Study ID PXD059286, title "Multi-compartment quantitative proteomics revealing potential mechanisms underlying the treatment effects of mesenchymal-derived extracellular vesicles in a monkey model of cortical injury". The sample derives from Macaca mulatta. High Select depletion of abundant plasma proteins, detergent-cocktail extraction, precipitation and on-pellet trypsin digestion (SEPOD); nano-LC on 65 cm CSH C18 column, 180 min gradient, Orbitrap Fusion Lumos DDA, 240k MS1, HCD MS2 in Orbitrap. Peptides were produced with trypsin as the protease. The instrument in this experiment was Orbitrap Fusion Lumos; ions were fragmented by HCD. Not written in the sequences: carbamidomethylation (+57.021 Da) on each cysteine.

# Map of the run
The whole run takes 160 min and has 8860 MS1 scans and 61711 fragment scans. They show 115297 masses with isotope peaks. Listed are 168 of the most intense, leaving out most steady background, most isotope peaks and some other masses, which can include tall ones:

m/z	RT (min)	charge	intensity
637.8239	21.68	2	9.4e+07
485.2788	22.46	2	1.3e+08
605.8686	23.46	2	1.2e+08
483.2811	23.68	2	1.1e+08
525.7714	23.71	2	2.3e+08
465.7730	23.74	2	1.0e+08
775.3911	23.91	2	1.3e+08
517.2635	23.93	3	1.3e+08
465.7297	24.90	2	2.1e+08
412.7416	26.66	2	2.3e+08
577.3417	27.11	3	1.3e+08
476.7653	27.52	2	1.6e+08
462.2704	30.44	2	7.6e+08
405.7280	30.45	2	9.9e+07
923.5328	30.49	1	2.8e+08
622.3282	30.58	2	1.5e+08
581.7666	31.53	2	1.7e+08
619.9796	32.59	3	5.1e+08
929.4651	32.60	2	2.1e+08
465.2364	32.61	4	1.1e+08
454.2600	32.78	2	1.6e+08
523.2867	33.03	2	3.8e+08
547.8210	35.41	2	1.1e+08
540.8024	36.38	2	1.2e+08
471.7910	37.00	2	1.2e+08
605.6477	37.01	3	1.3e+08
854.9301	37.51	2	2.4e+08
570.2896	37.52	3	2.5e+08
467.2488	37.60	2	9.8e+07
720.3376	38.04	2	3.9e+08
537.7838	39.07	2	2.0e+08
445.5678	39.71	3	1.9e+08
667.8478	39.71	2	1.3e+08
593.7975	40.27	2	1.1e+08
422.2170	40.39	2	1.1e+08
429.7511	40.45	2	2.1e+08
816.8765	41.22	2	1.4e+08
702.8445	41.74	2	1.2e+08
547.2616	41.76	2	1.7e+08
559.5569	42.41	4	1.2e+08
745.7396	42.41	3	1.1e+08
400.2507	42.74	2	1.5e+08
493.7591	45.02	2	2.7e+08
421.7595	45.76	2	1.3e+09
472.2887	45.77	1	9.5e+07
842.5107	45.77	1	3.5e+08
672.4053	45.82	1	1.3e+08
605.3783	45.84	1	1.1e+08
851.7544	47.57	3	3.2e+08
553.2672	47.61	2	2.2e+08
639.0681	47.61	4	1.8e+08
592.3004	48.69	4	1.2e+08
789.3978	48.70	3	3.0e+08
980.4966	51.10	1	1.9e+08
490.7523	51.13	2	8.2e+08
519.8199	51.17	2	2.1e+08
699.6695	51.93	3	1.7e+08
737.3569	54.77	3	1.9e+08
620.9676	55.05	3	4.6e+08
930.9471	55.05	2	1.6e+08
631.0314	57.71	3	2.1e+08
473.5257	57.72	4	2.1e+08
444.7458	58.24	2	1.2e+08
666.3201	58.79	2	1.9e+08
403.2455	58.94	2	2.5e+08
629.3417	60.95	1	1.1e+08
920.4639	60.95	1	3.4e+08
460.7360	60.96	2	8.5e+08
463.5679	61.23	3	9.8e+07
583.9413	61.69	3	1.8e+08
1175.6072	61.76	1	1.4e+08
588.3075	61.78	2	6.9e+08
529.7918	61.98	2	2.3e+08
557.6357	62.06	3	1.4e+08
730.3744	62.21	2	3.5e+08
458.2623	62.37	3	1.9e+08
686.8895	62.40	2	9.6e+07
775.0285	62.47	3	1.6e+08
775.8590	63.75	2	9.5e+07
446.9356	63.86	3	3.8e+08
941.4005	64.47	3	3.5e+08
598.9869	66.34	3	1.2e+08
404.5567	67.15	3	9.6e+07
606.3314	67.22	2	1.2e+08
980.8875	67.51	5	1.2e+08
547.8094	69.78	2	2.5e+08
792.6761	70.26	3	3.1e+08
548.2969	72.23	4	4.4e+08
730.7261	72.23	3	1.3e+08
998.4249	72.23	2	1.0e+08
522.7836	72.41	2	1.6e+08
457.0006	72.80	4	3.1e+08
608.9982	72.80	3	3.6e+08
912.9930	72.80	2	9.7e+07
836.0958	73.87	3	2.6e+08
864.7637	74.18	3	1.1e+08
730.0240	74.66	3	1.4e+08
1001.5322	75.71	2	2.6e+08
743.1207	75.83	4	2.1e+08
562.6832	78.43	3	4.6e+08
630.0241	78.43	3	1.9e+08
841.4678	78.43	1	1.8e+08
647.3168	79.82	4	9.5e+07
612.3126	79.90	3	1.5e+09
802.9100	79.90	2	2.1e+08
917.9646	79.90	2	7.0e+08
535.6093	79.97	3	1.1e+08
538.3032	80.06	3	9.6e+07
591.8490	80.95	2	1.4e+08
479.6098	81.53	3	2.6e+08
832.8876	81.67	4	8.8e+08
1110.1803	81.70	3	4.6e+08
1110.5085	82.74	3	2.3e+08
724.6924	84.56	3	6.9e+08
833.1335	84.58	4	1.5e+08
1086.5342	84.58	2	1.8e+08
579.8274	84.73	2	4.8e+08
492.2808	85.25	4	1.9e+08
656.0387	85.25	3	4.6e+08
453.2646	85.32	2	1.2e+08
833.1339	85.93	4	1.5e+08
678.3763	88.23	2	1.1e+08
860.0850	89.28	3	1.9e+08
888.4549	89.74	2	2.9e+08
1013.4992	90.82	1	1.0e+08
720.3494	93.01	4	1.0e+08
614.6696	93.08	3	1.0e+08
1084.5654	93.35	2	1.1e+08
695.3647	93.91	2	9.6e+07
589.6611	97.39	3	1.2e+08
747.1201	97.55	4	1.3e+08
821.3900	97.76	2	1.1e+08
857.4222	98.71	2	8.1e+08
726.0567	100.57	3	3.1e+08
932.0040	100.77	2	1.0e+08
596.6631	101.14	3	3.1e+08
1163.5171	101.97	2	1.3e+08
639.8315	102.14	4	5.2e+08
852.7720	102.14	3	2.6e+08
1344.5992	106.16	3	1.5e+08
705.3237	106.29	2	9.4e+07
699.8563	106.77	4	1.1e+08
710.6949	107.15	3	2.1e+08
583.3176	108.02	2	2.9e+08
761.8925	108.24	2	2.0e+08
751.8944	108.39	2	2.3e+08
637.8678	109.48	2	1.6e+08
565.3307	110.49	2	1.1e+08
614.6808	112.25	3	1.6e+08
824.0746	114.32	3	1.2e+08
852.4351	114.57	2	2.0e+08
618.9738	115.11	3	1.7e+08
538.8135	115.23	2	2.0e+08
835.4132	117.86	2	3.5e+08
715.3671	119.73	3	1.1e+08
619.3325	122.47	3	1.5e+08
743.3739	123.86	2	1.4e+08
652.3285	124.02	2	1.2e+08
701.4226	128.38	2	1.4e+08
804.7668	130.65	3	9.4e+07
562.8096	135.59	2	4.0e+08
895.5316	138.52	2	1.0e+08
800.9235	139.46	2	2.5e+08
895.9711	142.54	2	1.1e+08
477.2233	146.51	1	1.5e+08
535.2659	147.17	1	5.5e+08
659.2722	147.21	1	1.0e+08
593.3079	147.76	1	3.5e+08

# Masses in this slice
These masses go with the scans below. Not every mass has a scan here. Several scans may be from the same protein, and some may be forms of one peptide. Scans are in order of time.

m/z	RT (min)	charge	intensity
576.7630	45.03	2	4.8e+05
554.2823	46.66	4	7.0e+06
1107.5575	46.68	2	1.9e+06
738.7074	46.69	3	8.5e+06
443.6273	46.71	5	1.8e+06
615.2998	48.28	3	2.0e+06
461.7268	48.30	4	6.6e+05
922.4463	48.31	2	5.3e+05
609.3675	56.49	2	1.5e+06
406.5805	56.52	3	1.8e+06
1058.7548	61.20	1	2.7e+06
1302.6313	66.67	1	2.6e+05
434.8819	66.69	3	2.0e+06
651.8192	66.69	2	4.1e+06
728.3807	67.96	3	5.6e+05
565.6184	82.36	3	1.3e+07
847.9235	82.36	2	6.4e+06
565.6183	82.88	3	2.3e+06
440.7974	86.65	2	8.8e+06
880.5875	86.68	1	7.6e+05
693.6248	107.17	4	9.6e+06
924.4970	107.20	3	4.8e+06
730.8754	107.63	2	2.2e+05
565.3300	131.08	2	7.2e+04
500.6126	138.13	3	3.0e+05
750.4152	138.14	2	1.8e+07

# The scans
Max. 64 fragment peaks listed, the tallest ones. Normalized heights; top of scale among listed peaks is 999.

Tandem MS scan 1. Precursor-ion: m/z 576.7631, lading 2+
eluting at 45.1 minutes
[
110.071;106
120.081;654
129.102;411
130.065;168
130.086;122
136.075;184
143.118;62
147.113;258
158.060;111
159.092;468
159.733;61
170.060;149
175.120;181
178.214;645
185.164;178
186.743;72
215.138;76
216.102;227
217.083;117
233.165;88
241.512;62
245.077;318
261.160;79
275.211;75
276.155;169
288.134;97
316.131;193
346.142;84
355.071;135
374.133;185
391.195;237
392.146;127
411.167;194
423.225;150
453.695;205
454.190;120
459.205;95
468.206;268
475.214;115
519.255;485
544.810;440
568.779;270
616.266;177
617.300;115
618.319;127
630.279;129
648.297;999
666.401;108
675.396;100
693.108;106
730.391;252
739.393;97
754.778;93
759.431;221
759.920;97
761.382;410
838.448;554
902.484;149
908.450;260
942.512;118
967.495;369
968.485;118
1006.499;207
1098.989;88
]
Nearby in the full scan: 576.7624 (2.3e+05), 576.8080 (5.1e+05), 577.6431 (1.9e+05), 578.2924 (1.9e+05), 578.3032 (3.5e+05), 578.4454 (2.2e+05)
Peptide call: EDFLEQSER
How sure: 99%
Protein: Alpha-2-antiplasmin (EGK_07989, G7NHS7)
Marked peaks:
y1 175.120
y3 391.195
y4 519.255
y5 648.297
y6 761.382
y7 908.450
b2 245.077
b3 392.146
b3-H2O 374.133
b5-H2O 616.266
a2 217.083
Imm-F 120.081

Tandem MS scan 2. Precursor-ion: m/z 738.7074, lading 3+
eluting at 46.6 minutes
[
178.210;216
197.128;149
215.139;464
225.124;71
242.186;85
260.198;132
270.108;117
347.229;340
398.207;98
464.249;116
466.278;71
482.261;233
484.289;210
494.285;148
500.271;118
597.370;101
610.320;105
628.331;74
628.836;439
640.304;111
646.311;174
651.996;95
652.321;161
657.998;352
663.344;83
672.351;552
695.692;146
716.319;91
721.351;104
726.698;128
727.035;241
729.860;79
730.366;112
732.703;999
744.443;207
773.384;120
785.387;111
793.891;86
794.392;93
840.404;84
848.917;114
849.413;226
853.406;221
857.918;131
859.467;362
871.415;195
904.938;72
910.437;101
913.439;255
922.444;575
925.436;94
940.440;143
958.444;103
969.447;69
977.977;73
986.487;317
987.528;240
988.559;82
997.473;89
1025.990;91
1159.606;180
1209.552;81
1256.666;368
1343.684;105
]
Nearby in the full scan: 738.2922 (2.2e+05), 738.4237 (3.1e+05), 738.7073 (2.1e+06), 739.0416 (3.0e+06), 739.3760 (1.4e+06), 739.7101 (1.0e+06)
Peptide call: ELKEQQDSPGDKDFLHSLK
How sure: 99%
Protein: Alpha-2-antiplasmin (EGK_07989, G7NHS7)
Marked peaks:
y2 260.198
y3 347.229
y4 484.289
y5 597.370
y6 744.443
y7 859.467
y8(2+) 494.285
y10 1159.606
y11 1256.666
y11(2+) 628.836
y12 1343.684
y12(2+) 672.351
y13(2+) 729.860
y14(2+) 793.891
y15(2+) 857.918
y16(2+) 922.444
y17(2+) 986.487
y17(3+) 657.998
y18(3+) 695.692
b4 500.271
b5 628.331
b7 871.415
b8 958.444
b17(2+) 977.977
y2-H2O 242.186
y4-H2O 466.278
y12-H2O(2+) 663.344
y13-NH3(2+) 721.351
y14-NH3(2+) 785.387
y15-H2O(2+) 848.917
y15-NH3(2+) 849.413
y16-H2O(2+) 913.439
b2-H2O 225.124
b4-H2O 482.261
b5-H2O 610.320
b7-H2O 853.406
b8-H2O 940.440
b11-H2O 1209.552
b16-H2O(2+) 925.436
b17-NH3(2+) 969.447
b18-NH3(2+) 1025.990
a2 215.139
prec-H2O(3+) 732.703
int PGD 270.108
y13(2+) M+1 730.366
y14(2+) M+1 794.392

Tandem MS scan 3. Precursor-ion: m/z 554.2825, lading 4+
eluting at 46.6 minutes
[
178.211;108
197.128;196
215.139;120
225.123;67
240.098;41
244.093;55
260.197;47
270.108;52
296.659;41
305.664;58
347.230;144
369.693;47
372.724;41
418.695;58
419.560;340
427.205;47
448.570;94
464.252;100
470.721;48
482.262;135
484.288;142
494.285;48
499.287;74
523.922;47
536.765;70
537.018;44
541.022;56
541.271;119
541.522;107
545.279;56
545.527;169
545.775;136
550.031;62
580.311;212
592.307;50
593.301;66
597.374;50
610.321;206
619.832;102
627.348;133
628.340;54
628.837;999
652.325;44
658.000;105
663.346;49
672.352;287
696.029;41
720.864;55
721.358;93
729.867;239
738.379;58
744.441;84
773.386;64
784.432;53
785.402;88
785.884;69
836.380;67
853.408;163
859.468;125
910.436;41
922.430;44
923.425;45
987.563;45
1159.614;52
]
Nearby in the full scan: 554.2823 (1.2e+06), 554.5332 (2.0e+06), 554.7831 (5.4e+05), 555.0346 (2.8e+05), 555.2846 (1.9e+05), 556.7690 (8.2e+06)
Same neutral mass as scan 2, at another charge and at about the same time. Shared peaks include scan 2's y6, y7, y8(2+), y10, y11(2+), y12(2+), y13(2+) and y17(3+).
Peptide call: ELKEQQDSPGDKDFLHSLK
How sure: 99%
Protein: Alpha-2-antiplasmin (EGK_07989, G7NHS7)
Marked peaks:
y2 260.197
y3 347.230
y4 484.288
y5 597.374
y6 744.441
y6(2+) 372.724
y7 859.468
y8 987.563
y8(2+) 494.285
y10 1159.614
y10(2+) 580.311
y11(2+) 628.837
y11(3+) 419.560
y12(2+) 672.352
y12(3+) 448.570
y13(2+) 729.867
y17(3+) 658.000
y11-H2O(2+) 619.832
y12-H2O(2+) 663.346
y13-H2O(2+) 720.864
y13-NH3(2+) 721.358
b2-H2O 225.123
b4-H2O 482.262
b5-H2O 610.321
b5-H2O(2+) 305.664
b6-H2O 738.379
b6-H2O(2+) 369.693
b7-H2O 853.408
b7-H2O(2+) 427.205
b8-H2O(2+) 470.721
a2 215.139
int QD 244.093
int PGD 270.108
int LKEQ 499.287

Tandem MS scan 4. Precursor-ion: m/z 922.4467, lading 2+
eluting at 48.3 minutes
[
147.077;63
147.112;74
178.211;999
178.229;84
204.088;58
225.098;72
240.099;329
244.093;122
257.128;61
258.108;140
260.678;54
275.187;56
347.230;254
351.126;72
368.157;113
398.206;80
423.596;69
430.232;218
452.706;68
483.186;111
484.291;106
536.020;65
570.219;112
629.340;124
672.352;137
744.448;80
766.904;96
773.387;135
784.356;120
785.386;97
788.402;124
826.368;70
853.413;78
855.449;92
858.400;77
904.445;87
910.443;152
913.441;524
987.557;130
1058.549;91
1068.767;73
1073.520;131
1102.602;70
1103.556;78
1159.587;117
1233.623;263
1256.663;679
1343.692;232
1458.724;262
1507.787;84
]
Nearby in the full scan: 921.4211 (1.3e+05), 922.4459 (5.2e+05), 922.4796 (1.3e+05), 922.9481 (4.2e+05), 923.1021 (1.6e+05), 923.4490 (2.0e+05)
Compared with scan 2, the neutral mass is about 370.22 Da lighter. Shared peaks include that scan's y3, y4, y6, y11, y12 and y12(2+). Moved by the same mass: scan 2's b5 to 258.108 (b2 here).
Peptide call: EQQDSPGDKDFLHSLK
How sure: 99%
Protein: Alpha-2-antiplasmin (EGK_07989, G7NHS7)
Marked peaks:
y1 147.112
y3 347.230
y4 484.291
y6 744.448
y8 987.557
y9 1102.602
y11 1256.663
y12 1343.692
y12(2+) 672.352
y13 1458.724
b2 258.108
y14-NH3(2+) 785.386
b2-H2O 240.099
b3-H2O 368.157
b4-H2O 483.186
b5-H2O 570.219
prec-H2O(2+) 913.441
int HS 225.098
int QD 244.093
int PGDK 398.206

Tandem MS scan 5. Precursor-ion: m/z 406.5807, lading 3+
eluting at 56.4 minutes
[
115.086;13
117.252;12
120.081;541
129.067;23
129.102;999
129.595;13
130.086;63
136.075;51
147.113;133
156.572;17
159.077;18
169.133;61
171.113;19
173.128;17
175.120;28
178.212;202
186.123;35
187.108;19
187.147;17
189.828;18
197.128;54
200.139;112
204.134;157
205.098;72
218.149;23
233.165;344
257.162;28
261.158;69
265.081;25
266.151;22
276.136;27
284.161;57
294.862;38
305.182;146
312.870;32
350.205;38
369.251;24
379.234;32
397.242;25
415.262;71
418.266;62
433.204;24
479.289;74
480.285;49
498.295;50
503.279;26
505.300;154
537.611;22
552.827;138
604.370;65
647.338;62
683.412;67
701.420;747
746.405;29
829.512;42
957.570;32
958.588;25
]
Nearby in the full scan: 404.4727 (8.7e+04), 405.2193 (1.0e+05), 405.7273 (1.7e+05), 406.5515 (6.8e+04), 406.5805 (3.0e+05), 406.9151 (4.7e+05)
Peptide call: LFGAKPVSLTGK
How sure: 99%
Protein: Alpha-2-antiplasmin (EGK_07989, G7NHS7)
Marked peaks:
y1 147.113
y2 204.134
y3 305.182
y4 418.266
y5 505.300
y6 604.370
y7 701.420
y8 829.512
y8(2+) 415.262
y10 957.570
y10(2+) 479.289
y11(2+) 552.827
b2 261.158
y1-H2O 129.102
y1-NH3 130.086
y2-H2O 186.123
y2-NH3 187.108
y7-H2O 683.412
a2 233.165
int GA 129.067
int TG 159.077
int PV-CO 169.133
int PV 197.128
int AK 200.139
int FG 205.098
int GAK 257.162
int PVS-H2O 266.151
int FGA 276.136
int PVS 284.161
int PVSL 397.242
int PVSLT 498.295
Imm-F 120.081

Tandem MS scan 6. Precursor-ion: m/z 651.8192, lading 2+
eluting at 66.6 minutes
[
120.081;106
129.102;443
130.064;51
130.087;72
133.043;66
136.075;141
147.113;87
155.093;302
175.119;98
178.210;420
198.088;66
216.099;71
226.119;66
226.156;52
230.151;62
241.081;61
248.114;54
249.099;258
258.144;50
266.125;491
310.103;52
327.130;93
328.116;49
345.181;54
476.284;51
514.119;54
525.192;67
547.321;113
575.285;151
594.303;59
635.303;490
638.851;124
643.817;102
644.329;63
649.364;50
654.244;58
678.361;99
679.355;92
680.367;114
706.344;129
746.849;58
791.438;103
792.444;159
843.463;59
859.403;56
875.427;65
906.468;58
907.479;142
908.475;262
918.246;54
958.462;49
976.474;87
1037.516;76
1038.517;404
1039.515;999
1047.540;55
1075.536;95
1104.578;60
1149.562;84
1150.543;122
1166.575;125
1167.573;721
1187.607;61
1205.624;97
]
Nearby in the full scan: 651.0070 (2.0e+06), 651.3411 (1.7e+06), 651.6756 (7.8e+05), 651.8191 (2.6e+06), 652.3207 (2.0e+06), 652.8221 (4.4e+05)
Peptide call: HQMDLMATLSR
How sure: 99%
Protein: Alpha-2-antiplasmin (EGK_07989, G7NHS7)
Marked peaks:
y1 175.119
y4 476.284
y5 547.321
y6 678.361
y8 906.468
y9 1037.516
b2 266.125
b2-H2O 248.114
b2-NH3 249.099

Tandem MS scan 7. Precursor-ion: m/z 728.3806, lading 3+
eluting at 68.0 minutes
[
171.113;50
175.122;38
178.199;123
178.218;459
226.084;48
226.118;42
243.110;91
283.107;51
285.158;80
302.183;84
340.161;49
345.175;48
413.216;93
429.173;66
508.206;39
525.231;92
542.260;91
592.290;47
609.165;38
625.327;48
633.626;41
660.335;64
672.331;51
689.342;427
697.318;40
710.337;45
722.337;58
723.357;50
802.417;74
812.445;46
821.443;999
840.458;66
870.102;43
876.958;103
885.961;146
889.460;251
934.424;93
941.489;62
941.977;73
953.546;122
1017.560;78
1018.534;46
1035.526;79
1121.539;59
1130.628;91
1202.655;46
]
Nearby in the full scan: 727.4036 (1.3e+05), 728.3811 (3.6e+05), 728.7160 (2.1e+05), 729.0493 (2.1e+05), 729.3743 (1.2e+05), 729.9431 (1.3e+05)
Peptide call: LGNQEPGGQTALKSLPGICSR
How sure: 99%
Protein: Alpha-2-antiplasmin (EGK_07989, G7NHS7)
Marked peaks:
y1 175.122
y5 592.290
y6 689.342
y6(2+) 345.175
y7 802.417
y8 889.460
y9 1017.560
y10 1130.628
y16(2+) 821.443
y17(2+) 885.961
y20(2+) 1035.526
b2 171.113
b3 285.158
b4 413.216
b5 542.260
y16-H2O(2+) 812.445
y17-H2O(2+) 876.958
y18-NH3(2+) 941.489
b5-NH3 525.231
int NQ 243.110
int PGGQ 340.161
int GNQE 429.173

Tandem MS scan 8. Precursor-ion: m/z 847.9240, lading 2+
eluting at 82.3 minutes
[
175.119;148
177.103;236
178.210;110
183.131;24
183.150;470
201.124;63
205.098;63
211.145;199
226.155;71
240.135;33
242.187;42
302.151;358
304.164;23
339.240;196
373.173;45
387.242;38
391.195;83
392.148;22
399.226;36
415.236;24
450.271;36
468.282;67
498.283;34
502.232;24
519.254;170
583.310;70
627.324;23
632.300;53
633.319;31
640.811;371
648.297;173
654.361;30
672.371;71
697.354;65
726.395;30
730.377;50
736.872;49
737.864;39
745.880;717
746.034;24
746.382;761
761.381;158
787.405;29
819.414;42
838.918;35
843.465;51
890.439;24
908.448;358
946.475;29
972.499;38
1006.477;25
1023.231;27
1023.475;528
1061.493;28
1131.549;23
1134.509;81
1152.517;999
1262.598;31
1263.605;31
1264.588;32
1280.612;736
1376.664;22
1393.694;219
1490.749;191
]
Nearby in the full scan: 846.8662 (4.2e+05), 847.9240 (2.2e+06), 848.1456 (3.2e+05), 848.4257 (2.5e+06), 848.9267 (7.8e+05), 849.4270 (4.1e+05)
Compared with scan 1, this peptide measures about 542.32 Da heavier. Recurring here: that scan's y1, y3, y4, y5, y6 and y7. Shifted by that mass: scan 1's b2 to 787.405 (b7 here).
Peptide call: GFPIKEDFLEQSER
How sure: 99%
Protein: Alpha-2-antiplasmin (EGK_07989, G7NHS7)
Marked peaks:
y1 175.119
y2 304.164
y3 391.195
y4 519.254
y5 648.297
y6 761.381
y7 908.448
y8 1023.475
y9 1152.517
y10 1280.612
y10(2+) 640.811
y11 1393.694
y11(2+) 697.354
y12 1490.749
y12(2+) 745.880
y13(2+) 819.414
b2 205.098
b3 302.151
b4 415.236
b6 672.371
b7 787.405
y4-NH3 502.232
y7-H2O 890.439
y9-H2O 1134.509
y10-H2O 1262.598
y10-NH3(2+) 632.300
y11-NH3 1376.664
y12-H2O(2+) 736.872
b6-H2O 654.361
a2 177.103
a4 387.242
prec-H2O(2+) 838.918
int PI-CO 183.150
int PI 211.145
int IK 242.187
int PIK 339.240
int KED 373.173
int EDF 392.148
int PIKE 468.282
int PIKED 583.310
int PIKEDF 730.377
y12(2+) M+1 746.382
y10-H2O M+1 1263.605

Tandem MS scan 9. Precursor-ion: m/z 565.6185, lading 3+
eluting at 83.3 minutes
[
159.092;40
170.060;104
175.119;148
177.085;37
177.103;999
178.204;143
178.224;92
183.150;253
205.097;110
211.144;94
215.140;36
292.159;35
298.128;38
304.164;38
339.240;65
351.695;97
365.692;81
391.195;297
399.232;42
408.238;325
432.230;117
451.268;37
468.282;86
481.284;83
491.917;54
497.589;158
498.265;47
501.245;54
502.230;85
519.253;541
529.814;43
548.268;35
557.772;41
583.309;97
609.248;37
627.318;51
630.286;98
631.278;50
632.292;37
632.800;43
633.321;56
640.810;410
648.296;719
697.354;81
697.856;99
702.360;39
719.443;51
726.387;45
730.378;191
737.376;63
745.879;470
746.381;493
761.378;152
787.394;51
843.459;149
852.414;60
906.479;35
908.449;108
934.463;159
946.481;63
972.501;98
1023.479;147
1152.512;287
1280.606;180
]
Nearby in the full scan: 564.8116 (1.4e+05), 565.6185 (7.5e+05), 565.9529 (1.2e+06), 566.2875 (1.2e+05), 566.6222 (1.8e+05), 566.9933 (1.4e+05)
The same neutral mass as scan 8, in a different charge state. Recurring here: scan 8's y6, y7, y8, y9, y10, y10(2+), y11(2+) and y12(2+).
Peptide call: GFPIKEDFLEQSER
How sure: 99%
Protein: Alpha-2-antiplasmin (EGK_07989, G7NHS7)
Marked peaks:
y1 175.119
y2 304.164
y3 391.195
y4 519.253
y5 648.296
y6 761.378
y7 908.449
y8 1023.479
y9 1152.512
y10 1280.606
y10(2+) 640.810
y11(2+) 697.354
y12(2+) 745.879
y12(3+) 497.589
b2 205.097
b7 787.394
b8 934.463
y4-H2O 501.245
y4-NH3 502.230
y5-H2O 630.286
y5-NH3 631.278
y10-NH3(2+) 632.292
y12-NH3(2+) 737.376
a2 177.103
a8 906.479
int PI-CO 183.150
int PI 211.144
int PIK 339.240
int PIKE 468.282
int PIKED 583.309
int PIKEDF 730.378
y11(2+) M+1 697.856
y12(2+) M+1 746.381

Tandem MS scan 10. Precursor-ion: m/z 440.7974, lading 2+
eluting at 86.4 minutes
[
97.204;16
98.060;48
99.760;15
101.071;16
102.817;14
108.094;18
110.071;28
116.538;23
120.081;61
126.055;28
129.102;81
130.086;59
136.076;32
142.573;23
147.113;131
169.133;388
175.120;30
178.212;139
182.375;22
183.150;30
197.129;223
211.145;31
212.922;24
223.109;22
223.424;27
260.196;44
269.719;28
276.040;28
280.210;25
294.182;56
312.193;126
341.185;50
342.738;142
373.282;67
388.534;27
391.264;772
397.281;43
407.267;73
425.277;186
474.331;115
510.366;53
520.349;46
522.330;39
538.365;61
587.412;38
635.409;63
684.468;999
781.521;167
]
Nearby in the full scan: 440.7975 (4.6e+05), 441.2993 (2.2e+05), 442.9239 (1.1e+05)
Peptide call: VPPLTLLK
How sure: 99%
Protein: Alpha-2-antiplasmin (EGK_07989, G7NHS7)
Marked peaks:
y1 147.113
y2 260.196
y3 373.282
y4 474.331
y5 587.412
y6 684.468
y6(2+) 342.738
y7 781.521
y7(2+) 391.264
b2 197.129
b3 294.182
b4 407.267
y1-H2O 129.102
y1-NH3 130.086
a2 169.133
int PL-CO 183.150
int PL 211.145
int PLT 312.193
int PLTL 425.277
int PPLTL 522.330
int PLTLL 538.365

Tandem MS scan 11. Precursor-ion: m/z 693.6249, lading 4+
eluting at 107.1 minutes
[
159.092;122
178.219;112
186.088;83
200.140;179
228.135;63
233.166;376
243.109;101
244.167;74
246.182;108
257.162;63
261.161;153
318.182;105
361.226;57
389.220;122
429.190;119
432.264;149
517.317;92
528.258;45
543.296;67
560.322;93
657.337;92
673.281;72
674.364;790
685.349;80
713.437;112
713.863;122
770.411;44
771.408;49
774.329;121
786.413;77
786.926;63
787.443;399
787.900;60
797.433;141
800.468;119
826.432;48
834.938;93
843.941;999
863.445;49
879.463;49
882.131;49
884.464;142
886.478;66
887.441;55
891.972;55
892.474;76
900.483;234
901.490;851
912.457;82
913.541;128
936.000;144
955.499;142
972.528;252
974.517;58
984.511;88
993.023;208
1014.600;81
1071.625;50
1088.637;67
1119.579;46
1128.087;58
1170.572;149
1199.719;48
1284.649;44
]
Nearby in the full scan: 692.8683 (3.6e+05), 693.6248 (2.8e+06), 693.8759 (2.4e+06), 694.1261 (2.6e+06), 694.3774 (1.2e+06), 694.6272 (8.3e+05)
Peptide call: LFGAKPVSLTGKQEDDLANINQWVK
How sure: 99%
Protein: Alpha-2-antiplasmin (EGK_07989, G7NHS7)
Marked peaks:
y2 246.182
y3 432.264
y4 560.322
y5 674.364
y6 787.443
y7 901.490
y8 972.528
y20(2+) 1128.087
b2 261.161
b3 318.182
b4 389.220
b5 517.317
b7 713.437
b8 800.468
b10 1014.600
b11 1071.625
b12 1199.719
b16(2+) 843.941
b17(2+) 900.483
b18(2+) 936.000
b19(2+) 993.023
y4-NH3 543.296
y5-NH3 657.337
y7-NH3 884.464
y8-NH3 955.499
y20-NH3(2+) 1119.579
b16-H2O(2+) 834.938
b17-NH3(2+) 891.972
b19-NH3(2+) 984.511
a2 233.166
a4 361.226
int AN 186.088
int AK 200.140
int NI 228.135
int NQ 243.109
int KQ 257.162
int NQW 429.190
int NQWV 528.258
Imm-W 159.092
b17-NH3(2+) M+1 892.474

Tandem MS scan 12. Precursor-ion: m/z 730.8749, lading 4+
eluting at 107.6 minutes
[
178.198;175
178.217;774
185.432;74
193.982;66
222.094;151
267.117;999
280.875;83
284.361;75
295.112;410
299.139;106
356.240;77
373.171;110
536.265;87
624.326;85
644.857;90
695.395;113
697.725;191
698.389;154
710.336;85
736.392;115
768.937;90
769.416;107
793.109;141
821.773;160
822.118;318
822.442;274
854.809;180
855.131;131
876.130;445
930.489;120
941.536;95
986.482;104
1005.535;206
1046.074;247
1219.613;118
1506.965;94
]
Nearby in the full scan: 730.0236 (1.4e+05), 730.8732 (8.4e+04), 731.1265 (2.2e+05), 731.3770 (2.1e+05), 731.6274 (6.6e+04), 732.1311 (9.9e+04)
Peptide call: no confident match

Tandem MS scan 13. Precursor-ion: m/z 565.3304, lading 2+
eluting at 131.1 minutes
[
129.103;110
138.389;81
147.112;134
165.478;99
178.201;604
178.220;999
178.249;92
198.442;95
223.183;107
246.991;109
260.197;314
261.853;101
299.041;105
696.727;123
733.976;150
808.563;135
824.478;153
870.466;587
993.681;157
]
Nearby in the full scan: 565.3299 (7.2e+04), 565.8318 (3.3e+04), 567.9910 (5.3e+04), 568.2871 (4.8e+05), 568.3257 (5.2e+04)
Peptide call: not identified

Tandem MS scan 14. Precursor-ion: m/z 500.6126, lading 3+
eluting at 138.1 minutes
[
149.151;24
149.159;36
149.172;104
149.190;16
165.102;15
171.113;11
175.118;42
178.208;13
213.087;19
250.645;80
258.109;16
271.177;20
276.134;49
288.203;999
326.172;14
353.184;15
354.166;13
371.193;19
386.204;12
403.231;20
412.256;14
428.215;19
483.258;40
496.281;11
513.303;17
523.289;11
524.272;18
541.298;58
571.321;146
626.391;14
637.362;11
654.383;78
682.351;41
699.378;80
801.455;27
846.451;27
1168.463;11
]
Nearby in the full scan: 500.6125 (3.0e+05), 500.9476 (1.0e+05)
Peptide call: LGLQELFQAPDLR
How sure: 99%
Protein: Alpha-2-antiplasmin (EGK_07989, G7NHS7)
Marked peaks:
y1 175.118
y2 288.203
y3 403.231
y4(2+) 250.645
y5 571.321
y6 699.378
y7 846.451
b2 171.113
b4 412.256
b5 541.298
b6 654.383
b7 801.455
y2-NH3 271.177
y3-NH3 386.204
y4-NH3 483.258
y6-NH3 682.351
b5-H2O 523.289
b5-NH3 524.272
b6-NH3 637.362
a5 513.303
a6 626.391
int PD 213.087
int QE 258.109
int FQ 276.134
int PDL 326.172
int LQE-H2O 353.184
int LQE 371.193
int GLQE 428.215

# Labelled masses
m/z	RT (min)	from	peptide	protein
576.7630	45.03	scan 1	EDFLEQSER	Alpha-2-antiplasmin (G7NHS7)
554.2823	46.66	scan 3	ELKEQQDSPGDKDFLHSLK	Alpha-2-antiplasmin (G7NHS7)
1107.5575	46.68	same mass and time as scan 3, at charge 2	ELKEQQDSPGDKDFLHSLK	Alpha-2-antiplasmin (G7NHS7)
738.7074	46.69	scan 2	ELKEQQDSPGDKDFLHSLK	Alpha-2-antiplasmin (G7NHS7)
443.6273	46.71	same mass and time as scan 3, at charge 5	ELKEQQDSPGDKDFLHSLK	Alpha-2-antiplasmin (G7NHS7)
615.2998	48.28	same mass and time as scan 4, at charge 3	EQQDSPGDKDFLHSLK	Alpha-2-antiplasmin (G7NHS7)
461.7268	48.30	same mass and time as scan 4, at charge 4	EQQDSPGDKDFLHSLK	Alpha-2-antiplasmin (G7NHS7)
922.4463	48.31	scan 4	EQQDSPGDKDFLHSLK	Alpha-2-antiplasmin (G7NHS7)
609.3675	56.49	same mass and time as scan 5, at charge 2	LFGAKPVSLTGK	Alpha-2-antiplasmin (G7NHS7)
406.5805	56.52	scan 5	LFGAKPVSLTGK	Alpha-2-antiplasmin (G7NHS7)
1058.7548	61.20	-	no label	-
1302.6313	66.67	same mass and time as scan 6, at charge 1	HQMDLMATLSR	Alpha-2-antiplasmin (G7NHS7)
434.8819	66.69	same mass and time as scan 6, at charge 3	HQMDLMATLSR	Alpha-2-antiplasmin (G7NHS7)
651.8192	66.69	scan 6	HQMDLMATLSR	Alpha-2-antiplasmin (G7NHS7)
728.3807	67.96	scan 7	LGNQEPGGQTALKSLPGICSR	Alpha-2-antiplasmin (G7NHS7)
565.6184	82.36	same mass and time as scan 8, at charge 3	GFPIKEDFLEQSER	Alpha-2-antiplasmin (G7NHS7)
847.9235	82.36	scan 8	GFPIKEDFLEQSER	Alpha-2-antiplasmin (G7NHS7)
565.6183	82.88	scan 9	GFPIKEDFLEQSER	Alpha-2-antiplasmin (G7NHS7)
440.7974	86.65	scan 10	VPPLTLLK	Alpha-2-antiplasmin (G7NHS7)
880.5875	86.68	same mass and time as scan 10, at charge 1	VPPLTLLK	Alpha-2-antiplasmin (G7NHS7)
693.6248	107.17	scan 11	LFGAKPVSLTGKQEDDLANINQWVK	Alpha-2-antiplasmin (G7NHS7)
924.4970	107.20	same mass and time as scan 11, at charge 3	LFGAKPVSLTGKQEDDLANINQWVK	Alpha-2-antiplasmin (G7NHS7)
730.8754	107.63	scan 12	no label	-
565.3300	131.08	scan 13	no label	-
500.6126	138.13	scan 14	LGLQELFQAPDLR	Alpha-2-antiplasmin (G7NHS7)
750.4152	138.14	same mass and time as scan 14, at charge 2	LGLQELFQAPDLR	Alpha-2-antiplasmin (G7NHS7)

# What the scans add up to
- Scans 1, 2, 3, 4, 5, 6, 7, 8, 9, 10, 11 and 14: 10 peptides of Alpha-2-antiplasmin (EGK_07989, G7NHS7). These scans cover residues 44-72, 171-209, 343-366 and 443-461 of its 491 residues.